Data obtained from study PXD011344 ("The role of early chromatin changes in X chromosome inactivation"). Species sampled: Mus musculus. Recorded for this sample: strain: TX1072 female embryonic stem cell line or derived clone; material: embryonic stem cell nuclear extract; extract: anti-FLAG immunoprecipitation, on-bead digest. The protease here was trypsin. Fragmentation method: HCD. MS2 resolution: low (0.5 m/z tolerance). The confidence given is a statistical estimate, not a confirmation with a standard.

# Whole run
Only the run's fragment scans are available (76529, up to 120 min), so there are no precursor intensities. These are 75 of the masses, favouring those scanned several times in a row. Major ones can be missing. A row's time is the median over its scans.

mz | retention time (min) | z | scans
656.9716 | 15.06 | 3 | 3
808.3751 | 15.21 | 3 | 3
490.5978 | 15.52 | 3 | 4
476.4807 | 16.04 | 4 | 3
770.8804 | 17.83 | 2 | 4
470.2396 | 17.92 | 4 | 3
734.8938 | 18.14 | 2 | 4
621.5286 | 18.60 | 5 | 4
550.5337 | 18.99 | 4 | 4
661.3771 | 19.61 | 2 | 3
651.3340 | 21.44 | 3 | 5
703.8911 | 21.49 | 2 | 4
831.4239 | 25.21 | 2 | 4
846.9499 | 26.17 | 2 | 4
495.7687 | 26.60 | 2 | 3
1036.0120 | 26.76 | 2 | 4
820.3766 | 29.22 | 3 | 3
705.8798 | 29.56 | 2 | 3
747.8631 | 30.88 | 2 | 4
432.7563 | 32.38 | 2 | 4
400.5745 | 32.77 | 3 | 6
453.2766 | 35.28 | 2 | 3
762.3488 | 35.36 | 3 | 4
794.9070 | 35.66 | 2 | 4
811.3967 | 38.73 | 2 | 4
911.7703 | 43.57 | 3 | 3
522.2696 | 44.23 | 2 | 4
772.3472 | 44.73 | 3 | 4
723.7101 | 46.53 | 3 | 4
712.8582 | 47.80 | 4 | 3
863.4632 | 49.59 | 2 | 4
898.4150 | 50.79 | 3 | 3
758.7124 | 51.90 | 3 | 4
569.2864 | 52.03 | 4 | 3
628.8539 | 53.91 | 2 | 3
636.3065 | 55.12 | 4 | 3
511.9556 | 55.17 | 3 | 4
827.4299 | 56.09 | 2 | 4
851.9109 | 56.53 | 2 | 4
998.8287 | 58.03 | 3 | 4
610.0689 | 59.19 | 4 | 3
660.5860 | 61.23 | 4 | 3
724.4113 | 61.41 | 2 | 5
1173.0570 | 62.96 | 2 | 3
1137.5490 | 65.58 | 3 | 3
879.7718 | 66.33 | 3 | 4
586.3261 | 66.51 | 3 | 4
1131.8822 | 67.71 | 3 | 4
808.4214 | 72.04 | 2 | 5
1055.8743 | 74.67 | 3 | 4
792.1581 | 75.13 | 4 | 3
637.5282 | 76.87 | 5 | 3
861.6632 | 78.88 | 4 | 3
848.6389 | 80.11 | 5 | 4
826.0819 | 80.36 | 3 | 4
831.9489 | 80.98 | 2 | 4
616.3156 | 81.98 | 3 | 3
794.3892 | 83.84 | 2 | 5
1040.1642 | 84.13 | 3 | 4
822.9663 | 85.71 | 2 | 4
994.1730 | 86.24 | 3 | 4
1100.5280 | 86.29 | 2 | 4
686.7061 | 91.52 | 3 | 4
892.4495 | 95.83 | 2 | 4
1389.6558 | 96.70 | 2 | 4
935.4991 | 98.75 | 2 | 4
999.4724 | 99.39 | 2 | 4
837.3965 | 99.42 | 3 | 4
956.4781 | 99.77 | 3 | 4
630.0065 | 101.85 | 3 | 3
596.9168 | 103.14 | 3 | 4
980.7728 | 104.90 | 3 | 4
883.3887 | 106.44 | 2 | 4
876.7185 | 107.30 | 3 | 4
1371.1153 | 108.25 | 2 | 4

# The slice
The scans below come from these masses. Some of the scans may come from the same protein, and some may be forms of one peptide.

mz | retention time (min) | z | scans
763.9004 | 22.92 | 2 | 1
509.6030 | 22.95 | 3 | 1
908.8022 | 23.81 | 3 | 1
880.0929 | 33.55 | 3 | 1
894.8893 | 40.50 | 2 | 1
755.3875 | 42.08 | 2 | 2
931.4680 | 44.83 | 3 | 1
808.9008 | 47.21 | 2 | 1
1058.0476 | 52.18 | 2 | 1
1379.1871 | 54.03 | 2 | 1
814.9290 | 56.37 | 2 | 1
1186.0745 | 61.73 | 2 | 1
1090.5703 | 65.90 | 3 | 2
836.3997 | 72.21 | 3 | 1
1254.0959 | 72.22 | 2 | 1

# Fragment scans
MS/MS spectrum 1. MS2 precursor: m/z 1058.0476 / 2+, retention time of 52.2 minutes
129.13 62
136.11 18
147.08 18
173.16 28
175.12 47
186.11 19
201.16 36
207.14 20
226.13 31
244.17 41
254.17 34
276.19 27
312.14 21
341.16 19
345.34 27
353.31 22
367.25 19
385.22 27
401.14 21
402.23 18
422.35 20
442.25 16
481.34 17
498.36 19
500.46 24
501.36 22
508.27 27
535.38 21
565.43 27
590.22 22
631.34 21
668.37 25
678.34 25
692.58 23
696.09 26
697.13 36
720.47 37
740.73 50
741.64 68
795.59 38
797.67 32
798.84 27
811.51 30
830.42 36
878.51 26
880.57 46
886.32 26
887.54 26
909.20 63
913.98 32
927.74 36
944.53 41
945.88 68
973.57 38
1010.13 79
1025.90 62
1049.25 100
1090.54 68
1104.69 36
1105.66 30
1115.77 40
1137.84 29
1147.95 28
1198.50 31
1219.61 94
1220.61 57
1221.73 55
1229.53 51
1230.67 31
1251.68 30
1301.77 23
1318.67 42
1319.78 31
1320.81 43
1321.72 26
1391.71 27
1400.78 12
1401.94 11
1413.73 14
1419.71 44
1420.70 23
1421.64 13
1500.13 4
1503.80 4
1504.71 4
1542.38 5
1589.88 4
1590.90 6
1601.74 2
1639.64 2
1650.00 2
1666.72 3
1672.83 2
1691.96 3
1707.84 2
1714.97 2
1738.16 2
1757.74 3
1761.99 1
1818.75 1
Identified fragments: 1049.25 is precursor-H2O(2+); 1219.61 is y(11); 1090.54 is y(10); 909.20 is y(18)(2+); 129.13 is b(2); 1220.61 is y(11) M+1; 175.12 is y(1); 880.57 is y(17)(2+); 1419.71 is y(13); 1318.67 is y(12); 795.59 is y(15)(2+); 720.47 is y(6); 1319.78 is y(12) M+1; 508.27 is b(7)-H2O; 565.43 is b(8)-H2O; 385.22 is a(6); 878.51 is b(11)-H2O; 678.34 is b(9)-H2O; 668.37 is a(9); 1420.70 is y(13) M+1; 186.11 is b(3); 498.36 is a(7); 1589.88 is y(15)
Call: GAGIGGLGITVEGPSESKINCR, probability 0.99
Source protein: Filamin-B (Flnb, Q80X90)

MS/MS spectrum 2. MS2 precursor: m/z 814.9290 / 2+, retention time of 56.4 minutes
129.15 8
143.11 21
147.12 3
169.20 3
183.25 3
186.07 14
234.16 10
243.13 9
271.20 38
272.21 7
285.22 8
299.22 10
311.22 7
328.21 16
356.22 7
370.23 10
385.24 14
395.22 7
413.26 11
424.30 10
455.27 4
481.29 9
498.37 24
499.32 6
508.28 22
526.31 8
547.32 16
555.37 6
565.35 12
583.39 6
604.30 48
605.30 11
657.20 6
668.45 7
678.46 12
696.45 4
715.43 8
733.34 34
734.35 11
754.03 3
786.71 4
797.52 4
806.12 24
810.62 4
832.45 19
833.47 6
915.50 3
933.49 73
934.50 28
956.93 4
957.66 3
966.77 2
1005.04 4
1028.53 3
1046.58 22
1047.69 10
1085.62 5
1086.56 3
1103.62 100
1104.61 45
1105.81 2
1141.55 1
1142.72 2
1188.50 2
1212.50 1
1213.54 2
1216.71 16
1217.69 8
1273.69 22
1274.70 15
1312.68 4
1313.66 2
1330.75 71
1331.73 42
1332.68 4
Against scan 1, this peptide measures about 486.24 Da lighter. Shared peaks include scan 1's b(3). Moved by the same mass: scan 1's y(6) to 234.16 (y(2) here), y(10) to 604.30 (y(6) here), y(11) to 733.34 (y(7) here), y(12) to 832.45 (y(8) here), y(13) to 933.49 (y(9) here).
Identified fragments: 1103.62 is y(11); 933.49 is y(9); 1330.75 is y(14); 604.30 is y(6); 1104.61 is y(11) M+1; 1331.73 is y(14) M+1; 271.20 is a(4); 733.34 is y(7); 934.50 is y(9) M+1; 806.12 is precursor-H2O(2+); 498.37 is a(7); 508.28 is b(7)-H2O; 1273.69 is y(13); 1046.58 is y(10); 832.45 is y(8); 1216.71 is y(12); 547.32 is y(5); 328.21 is a(5); 1274.70 is y(13) M+1; 186.07 is b(3); 385.24 is a(6); 678.46 is b(9)-H2O; 565.35 is b(8)-H2O; 734.35 is y(7) M+1; 413.26 is b(6); 605.30 is y(6) M+1; 1047.69 is y(10) M+1; 299.22 is b(4); 234.16 is y(2); 1217.69 is y(12) M+1; 715.43 is y(7)-H2O; 526.31 is b(7); 668.45 is a(9); 356.22 is b(5); 395.22 is b(6)-H2O; 833.47 is y(8) M+1; 555.37 is a(8); 583.39 is b(8); 1085.62 is y(11)-H2O; 696.45 is b(9); 786.71 is y(17)(2+); 1312.68 is y(14)-H2O; 797.52 is b(10); 915.50 is y(9)-H2O; 147.12 is y(1); 1028.53 is y(10)-H2O
Call: GAGIGGLGITVEGPSESK, probability 0.99
Source protein: Filamin-B (Flnb, Q80X90)

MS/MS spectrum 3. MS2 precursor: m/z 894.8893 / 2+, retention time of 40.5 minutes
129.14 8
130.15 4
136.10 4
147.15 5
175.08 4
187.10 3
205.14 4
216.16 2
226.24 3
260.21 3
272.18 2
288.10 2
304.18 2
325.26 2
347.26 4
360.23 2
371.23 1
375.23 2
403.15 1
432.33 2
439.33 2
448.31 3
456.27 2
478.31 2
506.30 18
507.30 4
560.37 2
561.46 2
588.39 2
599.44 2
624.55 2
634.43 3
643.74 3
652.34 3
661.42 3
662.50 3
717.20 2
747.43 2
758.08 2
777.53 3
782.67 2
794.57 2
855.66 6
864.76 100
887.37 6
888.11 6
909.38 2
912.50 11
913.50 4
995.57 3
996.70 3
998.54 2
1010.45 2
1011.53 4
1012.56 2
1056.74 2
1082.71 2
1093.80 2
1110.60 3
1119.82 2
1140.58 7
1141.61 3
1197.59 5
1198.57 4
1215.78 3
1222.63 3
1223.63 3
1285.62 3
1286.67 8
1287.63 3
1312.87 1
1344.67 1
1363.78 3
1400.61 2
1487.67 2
Identified fragments: 506.30 is b(5); 1286.67 is b(13); 205.14 is b(2); 175.08 is y(1); 507.30 is b(5) M+1; 661.42 is y(7); 652.34 is a(7); 995.57 is b(10)-H2O; 1287.63 is b(13) M+1; 187.10 is b(2)-H2O; 1110.60 is b(11)-H2O; 478.31 is a(5); 304.18 is b(3); 432.33 is y(4); 560.37 is y(6)
Call: GFVSDSSDSMDTGAGSIR, probability 0.99
Source protein: ATPase inhibitor, mitochondrial (Atp5if1, O35143)

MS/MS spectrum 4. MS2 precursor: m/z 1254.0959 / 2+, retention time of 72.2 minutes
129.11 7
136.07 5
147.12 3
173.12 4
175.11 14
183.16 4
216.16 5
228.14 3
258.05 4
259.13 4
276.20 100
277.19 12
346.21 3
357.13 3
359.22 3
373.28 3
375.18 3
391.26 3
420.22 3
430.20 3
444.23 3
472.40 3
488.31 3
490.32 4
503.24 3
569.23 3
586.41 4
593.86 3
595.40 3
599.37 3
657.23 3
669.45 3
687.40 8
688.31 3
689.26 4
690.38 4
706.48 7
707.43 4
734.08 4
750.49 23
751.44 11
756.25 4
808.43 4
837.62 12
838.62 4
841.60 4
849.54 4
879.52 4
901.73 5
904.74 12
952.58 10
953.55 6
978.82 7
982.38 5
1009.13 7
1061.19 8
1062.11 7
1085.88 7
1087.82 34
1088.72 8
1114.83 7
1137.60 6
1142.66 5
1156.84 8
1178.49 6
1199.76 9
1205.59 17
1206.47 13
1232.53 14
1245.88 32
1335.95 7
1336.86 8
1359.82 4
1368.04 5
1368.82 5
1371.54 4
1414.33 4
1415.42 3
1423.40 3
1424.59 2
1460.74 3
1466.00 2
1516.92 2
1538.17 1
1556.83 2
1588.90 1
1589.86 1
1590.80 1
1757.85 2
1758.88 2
Identified fragments: 276.20 is y(2); 750.49 is y(6); 175.11 is y(1); 837.62 is y(14)(2+); 751.44 is y(6) M+1; 952.58 is y(8); 687.40 is b(7)-H2O; 953.55 is y(8) M+1; 136.07 is immonium Y; 1359.82 is y(11); 490.32 is y(4); 586.41 is y(5)-NH3; 420.22 is a(4); 1460.74 is y(12); 472.40 is y(4)-H2O; 430.20 is b(4)-H2O; 391.26 is y(3); 488.31 is b(5)-NH3; 373.28 is y(3)-H2O; 1757.85 is b(16); 1758.88 is b(16) M+1
Call: VYGQGLSEGRTFEMSDFIVDTR, probability 0.99
Source protein: Filamin-B (Flnb, Q80X90)

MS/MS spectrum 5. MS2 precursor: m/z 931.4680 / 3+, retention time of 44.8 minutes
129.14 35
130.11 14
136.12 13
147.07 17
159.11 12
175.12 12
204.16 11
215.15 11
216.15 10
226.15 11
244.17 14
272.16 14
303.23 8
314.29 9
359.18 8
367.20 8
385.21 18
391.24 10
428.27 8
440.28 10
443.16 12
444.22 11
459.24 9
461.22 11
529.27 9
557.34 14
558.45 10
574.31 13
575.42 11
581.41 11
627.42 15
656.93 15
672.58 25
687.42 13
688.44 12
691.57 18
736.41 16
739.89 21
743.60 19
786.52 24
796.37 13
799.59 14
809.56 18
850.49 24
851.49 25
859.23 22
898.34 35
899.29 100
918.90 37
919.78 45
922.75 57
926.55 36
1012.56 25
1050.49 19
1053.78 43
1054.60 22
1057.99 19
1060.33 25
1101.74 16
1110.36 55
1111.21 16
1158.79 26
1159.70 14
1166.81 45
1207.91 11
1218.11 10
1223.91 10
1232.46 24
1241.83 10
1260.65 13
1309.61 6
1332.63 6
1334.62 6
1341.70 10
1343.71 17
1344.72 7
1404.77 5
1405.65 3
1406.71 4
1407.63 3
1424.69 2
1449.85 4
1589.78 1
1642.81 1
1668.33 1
Identified fragments: 1110.36 is y(21)(2+); 1166.81 is y(22)(2+); 1053.78 is y(20)(2+); 918.90 is y(17)(2+); 129.14 is b(2) or y(1)-H2O; 672.58 is y(12)(2+); 786.52 is y(7); 1232.46 is y(23)(2+); 850.49 is y(16)(2+); 147.07 is y(1); 1343.71 is y(12); 687.42 is b(7); 574.31 is b(6); 443.16 is b(5)-H2O or y(8)(2+); 204.16 is y(2); 461.22 is b(5); 440.28 is y(4); 303.23 is y(3); 1344.72 is y(12) M+1; 1332.63 is y(25)(2+); 1449.85 is b(15); 1642.81 is y(15)
Call: AGSNMLLIGVHGPTTPCEEVSMKHVGK, probability 0.99
Source protein: Filamin-B (Flnb, Q80X90)

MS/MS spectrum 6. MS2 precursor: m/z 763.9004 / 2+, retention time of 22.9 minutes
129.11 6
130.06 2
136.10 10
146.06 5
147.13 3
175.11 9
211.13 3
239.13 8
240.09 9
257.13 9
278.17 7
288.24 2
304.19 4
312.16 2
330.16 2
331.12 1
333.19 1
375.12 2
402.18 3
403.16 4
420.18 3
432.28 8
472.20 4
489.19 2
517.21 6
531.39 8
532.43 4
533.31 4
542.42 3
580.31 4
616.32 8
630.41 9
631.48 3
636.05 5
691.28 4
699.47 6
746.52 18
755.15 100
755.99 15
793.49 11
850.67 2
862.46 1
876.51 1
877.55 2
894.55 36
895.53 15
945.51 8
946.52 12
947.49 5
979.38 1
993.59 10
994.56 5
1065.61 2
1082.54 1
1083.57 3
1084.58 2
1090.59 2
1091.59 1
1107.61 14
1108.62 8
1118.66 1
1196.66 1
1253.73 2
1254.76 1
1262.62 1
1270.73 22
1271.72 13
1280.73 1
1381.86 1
Identified fragments: 755.15 is precursor-H2O(2+); 894.55 is y(7); 1270.73 is y(10); 895.53 is y(7) M+1; 1107.61 is y(9); 1271.72 is y(10) M+1; 793.49 is y(6); 993.59 is y(8); 136.10 is immonium Y; 240.09 is b(2)-NH3; 175.11 is y(1); 257.13 is b(2); 630.41 is y(5); 239.13 is b(2)-H2O; 616.32 is b(5)-NH3; 1108.62 is y(9) M+1; 531.39 is y(4); 432.28 is y(3); 517.21 is b(4)-NH3; 636.05 is y(10)(2+); 994.56 is y(8) M+1; 403.16 is b(3)-NH3; 304.19 is y(2); 532.43 is y(4) M+1; 420.18 is b(3); 631.48 is y(5) M+1; 402.18 is b(3)-H2O; 877.55 is y(7)-NH3; 1090.59 is y(9)-NH3; 1253.73 is y(10)-NH3; 876.51 is y(7)-H2O; 1091.59 is y(9)-NH3 M+1; 1254.76 is y(10)-NH3 M+1
Call: QQYNVTYVVKER, probability 0.99
Source protein: Filamin-B (Flnb, Q80X90)

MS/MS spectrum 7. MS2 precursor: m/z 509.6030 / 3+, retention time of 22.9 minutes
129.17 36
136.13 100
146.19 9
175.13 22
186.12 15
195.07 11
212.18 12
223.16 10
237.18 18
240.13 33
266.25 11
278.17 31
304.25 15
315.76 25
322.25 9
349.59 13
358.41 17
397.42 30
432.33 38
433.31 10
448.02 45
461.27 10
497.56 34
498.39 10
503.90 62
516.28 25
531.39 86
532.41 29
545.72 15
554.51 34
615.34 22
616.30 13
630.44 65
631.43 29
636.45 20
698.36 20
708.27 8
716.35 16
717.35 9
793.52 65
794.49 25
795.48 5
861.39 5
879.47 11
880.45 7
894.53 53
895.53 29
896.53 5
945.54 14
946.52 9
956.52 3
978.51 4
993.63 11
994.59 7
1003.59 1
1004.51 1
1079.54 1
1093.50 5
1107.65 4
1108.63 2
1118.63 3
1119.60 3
Same neutral mass as scan 6, at another charge and at about the same time. Shared peaks include scan 6's y(2), y(3), y(4), y(5), y(6), y(7), y(8) and y(9).
Identified fragments: 136.13 is immonium Y; 531.39 is y(4); 793.52 is y(6); 630.44 is y(5); 503.90 is precursor-H2O(3+); 894.53 is y(7); 448.02 is y(7)(2+); 432.33 is y(3); 129.17 is b(2)(2+); 554.51 is y(9)(2+); 497.56 is y(8)(2+); 240.13 is b(2)-NH3; 397.42 is y(6)(2+); 532.41 is y(4) M+1; 895.53 is y(7) M+1; 631.43 is y(5) M+1; 315.76 is y(5)(2+); 516.28 is b(4)-H2O; 794.49 is y(6) M+1; 175.13 is y(1); 615.34 is b(5)-H2O; 716.35 is b(6)-H2O; 304.25 is y(2); 266.25 is y(4)(2+); 993.63 is y(8); 879.47 is b(7)-H2O; 433.31 is y(3) M+1; 717.35 is b(6)-H2O M+1; 994.59 is y(8) M+1; 978.51 is b(8)-H2O; 1107.65 is y(9); 1108.63 is y(9) M+1
Call: QQYNVTYVVKER, probability 0.99
Source protein: Filamin-B (Flnb, Q80X90)

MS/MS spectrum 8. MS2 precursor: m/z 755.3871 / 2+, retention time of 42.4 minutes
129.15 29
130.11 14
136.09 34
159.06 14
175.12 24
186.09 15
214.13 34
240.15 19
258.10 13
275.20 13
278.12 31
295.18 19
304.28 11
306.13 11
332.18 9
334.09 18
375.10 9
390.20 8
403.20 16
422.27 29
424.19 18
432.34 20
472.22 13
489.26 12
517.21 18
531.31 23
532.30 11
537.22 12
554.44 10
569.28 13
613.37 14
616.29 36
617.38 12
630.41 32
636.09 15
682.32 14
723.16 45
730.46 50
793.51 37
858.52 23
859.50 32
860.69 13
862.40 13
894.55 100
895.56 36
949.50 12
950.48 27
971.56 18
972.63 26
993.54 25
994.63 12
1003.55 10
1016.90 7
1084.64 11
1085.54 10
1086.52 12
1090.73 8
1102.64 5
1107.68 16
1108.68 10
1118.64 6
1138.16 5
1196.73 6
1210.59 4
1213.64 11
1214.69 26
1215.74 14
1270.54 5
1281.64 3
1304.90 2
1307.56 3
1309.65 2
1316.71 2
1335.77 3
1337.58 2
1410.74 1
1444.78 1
Relative to scan 6, the neutral mass is about 17.03 Da lighter. Recurring here: scan 6's y(3), y(4), y(5), y(6), y(7), y(8), y(9) and y(10)(2+). Shifted by that mass: scan 6's b(2) to 240.15, b(3) to 403.20.
Identified fragments: 894.55 is y(7); 793.51 is y(6); 895.56 is y(7) M+1; 616.29 is b(5); 136.09 is immonium Y; 630.41 is y(5); 993.54 is y(8); 175.12 is y(1); 531.31 is y(4); 432.34 is y(3); 240.15 is b(2); 517.21 is b(4); 1107.68 is y(9); 403.20 is b(3); 636.09 is y(10)(2+); 613.37 is y(5)-NH3; 862.40 is b(7)-H2O; 489.26 is a(4); 994.63 is y(8) M+1; 617.38 is b(5) M+1; 304.28 is y(2); 532.30 is y(4) M+1; 554.44 is y(9)(2+); 1108.68 is y(9) M+1; 375.10 is a(3); 1090.73 is y(9)-NH3; 1307.56 is a(11); 1335.77 is b(11)
Call: (-17.03)-QQYNVTYVVKER, probability 0.99
Source protein: Filamin-B (Flnb, Q80X90)

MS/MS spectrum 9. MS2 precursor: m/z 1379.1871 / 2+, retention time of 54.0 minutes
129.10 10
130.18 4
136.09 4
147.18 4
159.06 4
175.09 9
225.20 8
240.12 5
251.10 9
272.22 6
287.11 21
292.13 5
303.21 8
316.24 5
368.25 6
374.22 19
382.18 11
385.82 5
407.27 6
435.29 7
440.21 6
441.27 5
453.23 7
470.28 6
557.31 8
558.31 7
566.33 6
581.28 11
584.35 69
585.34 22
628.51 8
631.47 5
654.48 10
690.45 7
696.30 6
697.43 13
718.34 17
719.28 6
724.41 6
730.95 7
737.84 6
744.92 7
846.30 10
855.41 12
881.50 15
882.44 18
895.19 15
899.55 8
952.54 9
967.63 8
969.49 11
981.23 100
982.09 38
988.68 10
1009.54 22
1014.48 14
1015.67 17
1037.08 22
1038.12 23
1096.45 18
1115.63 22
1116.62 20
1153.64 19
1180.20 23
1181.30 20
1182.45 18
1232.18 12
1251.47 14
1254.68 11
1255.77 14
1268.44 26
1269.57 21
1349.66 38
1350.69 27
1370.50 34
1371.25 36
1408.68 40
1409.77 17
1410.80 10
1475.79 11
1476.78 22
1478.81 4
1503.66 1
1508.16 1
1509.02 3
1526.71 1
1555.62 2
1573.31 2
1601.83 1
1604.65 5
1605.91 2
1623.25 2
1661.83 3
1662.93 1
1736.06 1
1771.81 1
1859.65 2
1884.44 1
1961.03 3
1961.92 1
Identified fragments: 584.35 is y(5); 1408.68 is y(14); 1349.66 is b(12); 1370.50 is precursor-H2O(2+); 1350.69 is b(12) M+1; 585.34 is y(5) M+1; 1009.54 is b(8); 287.11 is y(2); 374.22 is y(3); 1153.64 is y(11) or b(10); 1096.45 is b(9); 718.34 is b(6); 1409.77 is y(14) M+1; 895.19 is b(17)(2+); 881.50 is b(7); 697.43 is y(6); 855.41 is y(8); 581.28 is b(5); 969.49 is y(9); 1475.79 is a(14); 1254.68 is y(12); 382.18 is b(3); 952.54 is y(9)-NH3; 251.10 is b(2); 453.23 is b(4); 435.29 is b(4)-H2O; 690.45 is a(6); 566.33 is y(5)-H2O; 470.28 is y(4)-NH3; 719.28 is b(6) M+1; 136.09 is immonium Y; 1661.83 is y(17); 1503.66 is b(14); 1771.81 is b(17)-NH3; 1662.93 is y(17) M+1
Call: LHMAQHYQSGPVPGTAINGTLPLSHM, probability 0.99
Source protein: SRY (sex determining region Y)-box 2 (Sox2, Q60I23)

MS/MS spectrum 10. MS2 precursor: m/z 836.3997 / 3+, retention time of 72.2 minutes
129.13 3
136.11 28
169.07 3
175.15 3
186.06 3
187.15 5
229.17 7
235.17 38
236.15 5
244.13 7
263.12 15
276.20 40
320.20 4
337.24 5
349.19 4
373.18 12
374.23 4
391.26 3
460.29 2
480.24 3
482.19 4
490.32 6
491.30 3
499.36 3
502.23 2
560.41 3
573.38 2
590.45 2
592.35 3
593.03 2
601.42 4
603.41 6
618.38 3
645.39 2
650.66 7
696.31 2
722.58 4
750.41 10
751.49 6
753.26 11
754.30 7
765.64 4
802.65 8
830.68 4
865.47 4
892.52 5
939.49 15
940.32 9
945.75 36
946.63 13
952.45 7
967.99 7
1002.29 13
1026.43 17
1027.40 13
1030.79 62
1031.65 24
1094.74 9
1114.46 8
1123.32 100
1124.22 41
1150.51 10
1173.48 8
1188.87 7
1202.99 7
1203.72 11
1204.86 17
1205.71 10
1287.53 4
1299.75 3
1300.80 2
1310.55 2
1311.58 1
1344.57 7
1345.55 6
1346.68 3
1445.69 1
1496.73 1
Same neutral mass as scan 4, in a different charge state and at about the same time. Shared peaks include that scan's y(1), y(2), y(3), y(4), y(6) and y(8).
Identified fragments: 1123.32 is y(20)(2+); 1030.79 is y(18)(2+); 276.20 is y(2); 235.17 is a(2); 945.75 is y(16)(2+); 136.11 is immonium Y; 1204.86 is y(21)(2+); 263.12 is b(2); 1002.29 is y(17)(2+); 373.18 is y(3)-H2O; 750.41 is y(6); 1094.74 is y(19)(2+); 952.45 is y(8); 490.32 is y(4); 603.41 is y(5); 865.47 is y(7); 320.20 is b(3); 175.15 is y(1); 391.26 is y(3); 618.38 is b(6)
Call: VYGQGLSEGRTFEMSDFIVDTR, probability 0.99
Source protein: Filamin-B (Flnb, Q80X90)

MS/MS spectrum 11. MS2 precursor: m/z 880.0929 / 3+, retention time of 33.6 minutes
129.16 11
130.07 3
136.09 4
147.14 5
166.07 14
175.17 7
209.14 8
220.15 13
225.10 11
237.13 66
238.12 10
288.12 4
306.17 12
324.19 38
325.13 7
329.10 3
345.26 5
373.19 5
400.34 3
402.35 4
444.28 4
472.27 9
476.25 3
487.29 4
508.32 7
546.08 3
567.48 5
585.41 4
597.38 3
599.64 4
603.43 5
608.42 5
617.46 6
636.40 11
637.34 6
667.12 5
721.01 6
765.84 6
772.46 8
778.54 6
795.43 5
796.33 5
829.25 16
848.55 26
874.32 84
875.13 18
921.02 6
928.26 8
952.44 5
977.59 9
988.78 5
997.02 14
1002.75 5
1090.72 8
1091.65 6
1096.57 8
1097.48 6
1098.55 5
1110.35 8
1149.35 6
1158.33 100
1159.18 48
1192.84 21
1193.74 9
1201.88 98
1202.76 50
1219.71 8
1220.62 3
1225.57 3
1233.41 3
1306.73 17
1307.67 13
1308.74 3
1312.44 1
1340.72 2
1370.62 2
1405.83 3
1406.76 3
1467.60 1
Identified fragments: 1158.33 is y(21)(2+); 1201.88 is y(22)(2+); 874.32 is precursor-H2O(3+); 237.13 is b(2); 324.19 is b(3); 848.55 is y(7); 1192.84 is y(22)-H2O(2+); 1306.73 is y(11); 220.15 is b(2)-NH3; 1307.67 is y(11) M+1; 306.17 is b(3)-H2O; 636.40 is y(5) or b(7); 977.59 is y(8); 1090.72 is y(9); 209.14 is a(2); 1219.71 is y(10); 1096.57 is b(11); 175.17 is y(1); 617.46 is b(12)(2+); 1097.48 is b(11) M+1; 1091.65 is y(9) M+1; 667.12 is b(13)(2+); 952.44 is y(16)(2+); 345.26 is y(3); 136.09 is immonium Y; 1220.62 is y(10) M+1; 1406.76 is y(12) M+1; 1405.83 is y(12)
Call: VHSPSGAVEECHVSELEPDKYAVR, probability 0.99
Source protein: Filamin-B (Flnb, Q80X90)

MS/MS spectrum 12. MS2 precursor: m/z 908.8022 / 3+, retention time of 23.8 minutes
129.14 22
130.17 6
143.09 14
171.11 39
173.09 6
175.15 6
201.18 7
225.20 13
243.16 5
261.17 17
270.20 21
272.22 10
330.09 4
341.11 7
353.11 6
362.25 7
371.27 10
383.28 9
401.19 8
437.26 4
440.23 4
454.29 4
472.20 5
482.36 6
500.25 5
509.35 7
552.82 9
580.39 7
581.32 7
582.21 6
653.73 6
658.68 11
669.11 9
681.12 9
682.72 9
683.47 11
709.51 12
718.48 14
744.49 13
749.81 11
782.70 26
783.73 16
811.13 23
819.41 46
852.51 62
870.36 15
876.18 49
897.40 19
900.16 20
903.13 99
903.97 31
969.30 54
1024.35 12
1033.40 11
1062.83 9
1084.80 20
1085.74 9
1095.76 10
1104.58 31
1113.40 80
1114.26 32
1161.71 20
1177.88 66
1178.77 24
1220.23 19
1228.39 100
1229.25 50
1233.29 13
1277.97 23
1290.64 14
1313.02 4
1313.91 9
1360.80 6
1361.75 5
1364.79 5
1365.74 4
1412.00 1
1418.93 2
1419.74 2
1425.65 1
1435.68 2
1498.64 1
Identified fragments: 1228.39 is y(23)(2+); 903.13 is precursor-H2O(3+); 1113.40 is y(21)(2+); 1177.88 is y(22)(2+); 852.51 is y(24)(3+); 969.30 is y(18)(2+); 876.18 is y(25)(3+); 819.41 is y(23)(3+) or y(7)-H2O; 171.11 is b(2); 1104.58 is y(10); 782.70 is b(15)(2+) or b(23)-H2O(3+); 811.13 is b(16)(2+); 1277.97 is y(24)(2+); 129.14 is y(1)-H2O; 270.20 is b(3); 1161.71 is y(11); 1084.80 is y(20)(2+); 261.17 is y(2); 718.48 is b(14)(2+); 143.09 is a(2); 709.51 is b(14)-H2O(2+) or y(6); 1033.40 is y(19)(2+); 749.81 is y(14)(2+); 371.27 is b(4); 681.12 is y(13)(2+); 552.82 is y(10)(2+); 682.72 is b(13)(2+); 580.39 is y(5); 509.35 is y(4); 362.25 is y(3); 482.36 is b(5)-H2O; 1360.80 is y(13); 243.16 is y(2)-H2O; 472.20 is a(5); 500.25 is b(5); 1361.75 is y(13) M+1; 1364.79 is b(13); 1365.74 is b(13) M+1; 454.29 is y(13)(3+); 1435.68 is b(14)
Call: VAVTEGCQPSRVHAQGPGLKEAFTNK, probability 0.99
Source protein: Filamin-B (Flnb, Q80X90)

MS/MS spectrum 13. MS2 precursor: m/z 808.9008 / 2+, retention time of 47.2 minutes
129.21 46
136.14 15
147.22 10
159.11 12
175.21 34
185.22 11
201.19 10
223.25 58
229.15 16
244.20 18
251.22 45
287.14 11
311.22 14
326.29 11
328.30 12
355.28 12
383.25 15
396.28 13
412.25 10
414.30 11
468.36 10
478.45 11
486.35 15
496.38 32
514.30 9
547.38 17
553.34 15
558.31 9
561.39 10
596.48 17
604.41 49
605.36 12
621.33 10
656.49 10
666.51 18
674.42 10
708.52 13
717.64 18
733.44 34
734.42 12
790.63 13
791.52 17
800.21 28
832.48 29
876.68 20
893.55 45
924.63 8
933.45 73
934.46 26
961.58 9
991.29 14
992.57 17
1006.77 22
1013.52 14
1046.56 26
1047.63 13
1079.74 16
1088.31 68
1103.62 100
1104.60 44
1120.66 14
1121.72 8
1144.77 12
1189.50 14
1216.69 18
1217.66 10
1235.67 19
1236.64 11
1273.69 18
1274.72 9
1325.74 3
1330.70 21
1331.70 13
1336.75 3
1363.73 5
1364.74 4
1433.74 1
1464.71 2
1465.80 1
Identified fragments: 1103.62 is y(11); 933.45 is y(9); 604.41 is y(6); 129.21 is b(2) or y(1)-H2O; 1104.60 is y(11) M+1; 733.44 is y(7); 496.38 is b(7)-H2O; 832.48 is y(8); 800.21 is precursor-H2O(2+); 934.46 is y(9) M+1; 1046.56 is y(10); 1330.70 is y(14); 1216.69 is y(12); 1273.69 is y(13); 547.38 is y(5); 553.34 is b(8)-H2O; 486.35 is a(7); 383.25 is b(6)-H2O; 1013.52 is b(12); 1331.70 is y(14) M+1; 1047.63 is y(10) M+1; 734.42 is y(7) M+1; 605.36 is y(6) M+1; 287.14 is b(4); 326.29 is b(5)-H2O; 147.22 is y(1); 201.19 is y(2)-NH3; 1217.66 is y(12) M+1; 514.30 is b(7); 1274.72 is y(13) M+1
Call: GAGTGGLGLTVEGPCEAK, probability 0.99
Source protein: Filamin-B (Flnb, Q80X90) (or a close relative)

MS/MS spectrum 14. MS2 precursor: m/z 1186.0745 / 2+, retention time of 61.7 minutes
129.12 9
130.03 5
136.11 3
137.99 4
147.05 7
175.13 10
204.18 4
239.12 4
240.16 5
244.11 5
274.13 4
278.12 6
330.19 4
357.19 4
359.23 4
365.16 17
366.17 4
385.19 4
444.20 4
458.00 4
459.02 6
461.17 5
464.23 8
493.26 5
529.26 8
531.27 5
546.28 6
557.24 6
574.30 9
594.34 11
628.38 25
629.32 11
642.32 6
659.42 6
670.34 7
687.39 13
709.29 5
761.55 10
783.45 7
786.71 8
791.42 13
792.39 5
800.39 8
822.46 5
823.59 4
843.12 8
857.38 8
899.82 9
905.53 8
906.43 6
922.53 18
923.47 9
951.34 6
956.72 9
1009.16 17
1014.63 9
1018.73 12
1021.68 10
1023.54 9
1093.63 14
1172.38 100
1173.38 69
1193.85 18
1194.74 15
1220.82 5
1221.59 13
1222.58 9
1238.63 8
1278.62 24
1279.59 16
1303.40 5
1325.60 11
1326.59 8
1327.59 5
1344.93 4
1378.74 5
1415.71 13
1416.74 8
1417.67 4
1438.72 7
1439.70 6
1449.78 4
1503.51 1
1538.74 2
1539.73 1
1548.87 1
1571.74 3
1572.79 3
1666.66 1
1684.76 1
Compared with scan 5, the neutral mass is about 421.25 Da lighter. Shared peaks include that scan's b(5), b(6), b(7), b(15) and y(1). Moved by the same mass, divided by the ion's charge: scan 5's y(7) to 365.16 (y(3) here), y(12) to 922.53 (y(8) here), y(15) to 1221.59 (y(11) here), y(20)(2+) to 843.12 (y(16)(2+) here), y(21)(2+) to 899.82 (y(17)(2+) here).
Identified fragments: 1278.62 is y(12); 922.53 is y(8); 365.16 is y(3); 1279.59 is y(12) M+1; 1093.63 is b(11); 1415.71 is y(13); 1221.59 is y(11); 687.39 is b(7); 1021.68 is y(19)(2+); 1023.54 is y(9); 129.12 is b(2); 899.82 is y(17)(2+); 923.47 is y(8) M+1; 574.30 is b(6); 1222.58 is y(11) M+1; 1416.74 is y(13) M+1; 786.71 is y(15)(2+); 843.12 is y(16)(2+); 857.38 is b(9); 800.39 is b(8); 464.23 is y(4); 670.34 is b(7)-NH3; 147.05 is y(1); 783.45 is b(8)-NH3; 546.28 is a(6); 557.24 is b(6)-NH3; 278.12 is y(2); 659.42 is a(7); 461.17 is b(5); 444.20 is b(5)-NH3; 330.19 is b(4); 366.17 is y(3) M+1; 1449.78 is b(15); 1572.79 is y(15) M+1; 1571.74 is y(15); 1684.76 is y(16)
Call: AGSNMLLIGVHGPTTPCEEVSMK, probability 0.99
Source protein: Filamin-B (Flnb, Q80X90)

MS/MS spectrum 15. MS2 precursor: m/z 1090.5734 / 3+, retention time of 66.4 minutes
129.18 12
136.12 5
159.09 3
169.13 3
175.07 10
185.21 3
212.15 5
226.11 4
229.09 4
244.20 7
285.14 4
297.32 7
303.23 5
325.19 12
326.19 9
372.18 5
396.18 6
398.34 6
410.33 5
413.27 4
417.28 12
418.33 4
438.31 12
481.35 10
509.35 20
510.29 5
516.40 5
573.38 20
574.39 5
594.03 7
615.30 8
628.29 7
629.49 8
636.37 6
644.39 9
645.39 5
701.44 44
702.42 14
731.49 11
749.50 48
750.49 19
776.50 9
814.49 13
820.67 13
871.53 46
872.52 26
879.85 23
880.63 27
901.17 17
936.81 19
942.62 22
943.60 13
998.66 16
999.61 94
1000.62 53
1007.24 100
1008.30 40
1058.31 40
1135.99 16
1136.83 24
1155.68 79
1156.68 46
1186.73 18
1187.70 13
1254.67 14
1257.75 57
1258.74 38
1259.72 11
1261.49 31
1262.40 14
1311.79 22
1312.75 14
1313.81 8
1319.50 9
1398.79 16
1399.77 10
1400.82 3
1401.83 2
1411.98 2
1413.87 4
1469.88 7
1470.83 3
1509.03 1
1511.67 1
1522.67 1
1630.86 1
Identified fragments: 1007.24 is y(23)(2+); 999.61 is y(11); 1155.68 is y(13); 1257.75 is b(12); 1000.62 is y(11) M+1; 749.50 is b(6); 1156.68 is y(13) M+1; 871.53 is y(9); 701.44 is y(7); 1058.31 is b(22)(2+); 1258.74 is b(12) M+1; 1261.49 is y(29)(2+); 872.52 is y(9) M+1; 1311.79 is y(15); 942.62 is y(10); 573.38 is y(5); 936.81 is b(19)(2+); 750.49 is b(6) M+1; 1186.73 is b(11); 901.17 is b(18)(2+); 1398.79 is y(16); 1135.99 is b(24)(2+); 702.42 is y(7) M+1; 1312.75 is y(15) M+1; 1254.67 is y(14); 1187.70 is b(11) M+1; 814.49 is y(8); 417.28 is y(3); 731.49 is b(6)-H2O; 1399.77 is y(16) M+1; 175.07 is y(1); 644.39 is y(6); 629.49 is b(12)(2+); 1469.88 is y(17); 594.03 is b(11)(2+); 244.20 is b(2); 636.37 is b(5); 372.18 is b(3); 645.39 is y(6) M+1; 136.12 is immonium Y; 574.39 is y(5) M+1; 303.23 is y(2); 516.40 is y(4); 418.33 is y(3) M+1; 226.11 is b(2)-H2O; 285.14 is y(2)-H2O; 1470.83 is y(17) M+1; 1411.98 is b(14)
Call: KDKYTLPGGLLAPGGNSMASGVGVGAGLGAGVNQR, probability 0.98
Source protein: SRY (sex determining region Y)-box 2 (Sox2, Q60I23)

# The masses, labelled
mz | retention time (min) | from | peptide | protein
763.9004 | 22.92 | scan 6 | QQYNVTYVVKER | Flnb
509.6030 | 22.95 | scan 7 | QQYNVTYVVKER | Flnb
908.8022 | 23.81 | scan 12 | VAVTEGCQPSRVHAQGPGLKEAFTNK | Flnb
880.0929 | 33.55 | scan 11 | VHSPSGAVEECHVSELEPDKYAVR | Flnb
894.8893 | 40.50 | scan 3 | GFVSDSSDSMDTGAGSIR | Atp5if1
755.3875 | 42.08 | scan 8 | (-17.03)-QQYNVTYVVKER | Flnb
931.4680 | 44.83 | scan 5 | AGSNMLLIGVHGPTTPCEEVSMKHVGK | Flnb
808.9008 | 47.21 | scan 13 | GAGTGGLGLTVEGPCEAK | Flnb (or a close relative)
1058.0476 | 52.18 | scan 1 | GAGIGGLGITVEGPSESKINCR | Flnb
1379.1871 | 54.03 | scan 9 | LHMAQHYQSGPVPGTAINGTLPLSHM | Sox2
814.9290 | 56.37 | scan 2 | GAGIGGLGITVEGPSESK | Flnb
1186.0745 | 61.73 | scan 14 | AGSNMLLIGVHGPTTPCEEVSMK | Flnb
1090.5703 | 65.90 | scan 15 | KDKYTLPGGLLAPGGNSMASGVGVGAGLGAGVNQR | Sox2
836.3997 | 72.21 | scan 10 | VYGQGLSEGRTFEMSDFIVDTR | Flnb
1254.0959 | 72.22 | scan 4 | VYGQGLSEGRTFEMSDFIVDTR | Flnb

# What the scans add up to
- Scans 1, 2, 4, 5, 6, 7, 8, 10, 11, 12, 13 and 14: 9 peptides of Filamin-B (Flnb, Q80X90). These scans cover residues 1067-1084, 1320-1345, 1355-1376, 2007-2028, 2323-2346 and 2540-2578 of its 2602 residues. 1 of the peptides could also come from a close relative.
- Scans 9 and 15: 2 peptides of SRY (sex determining region Y)-box 2 (Sox2, Q60I23). These scans cover residues 124-158 and 294-319 of its 319 residues.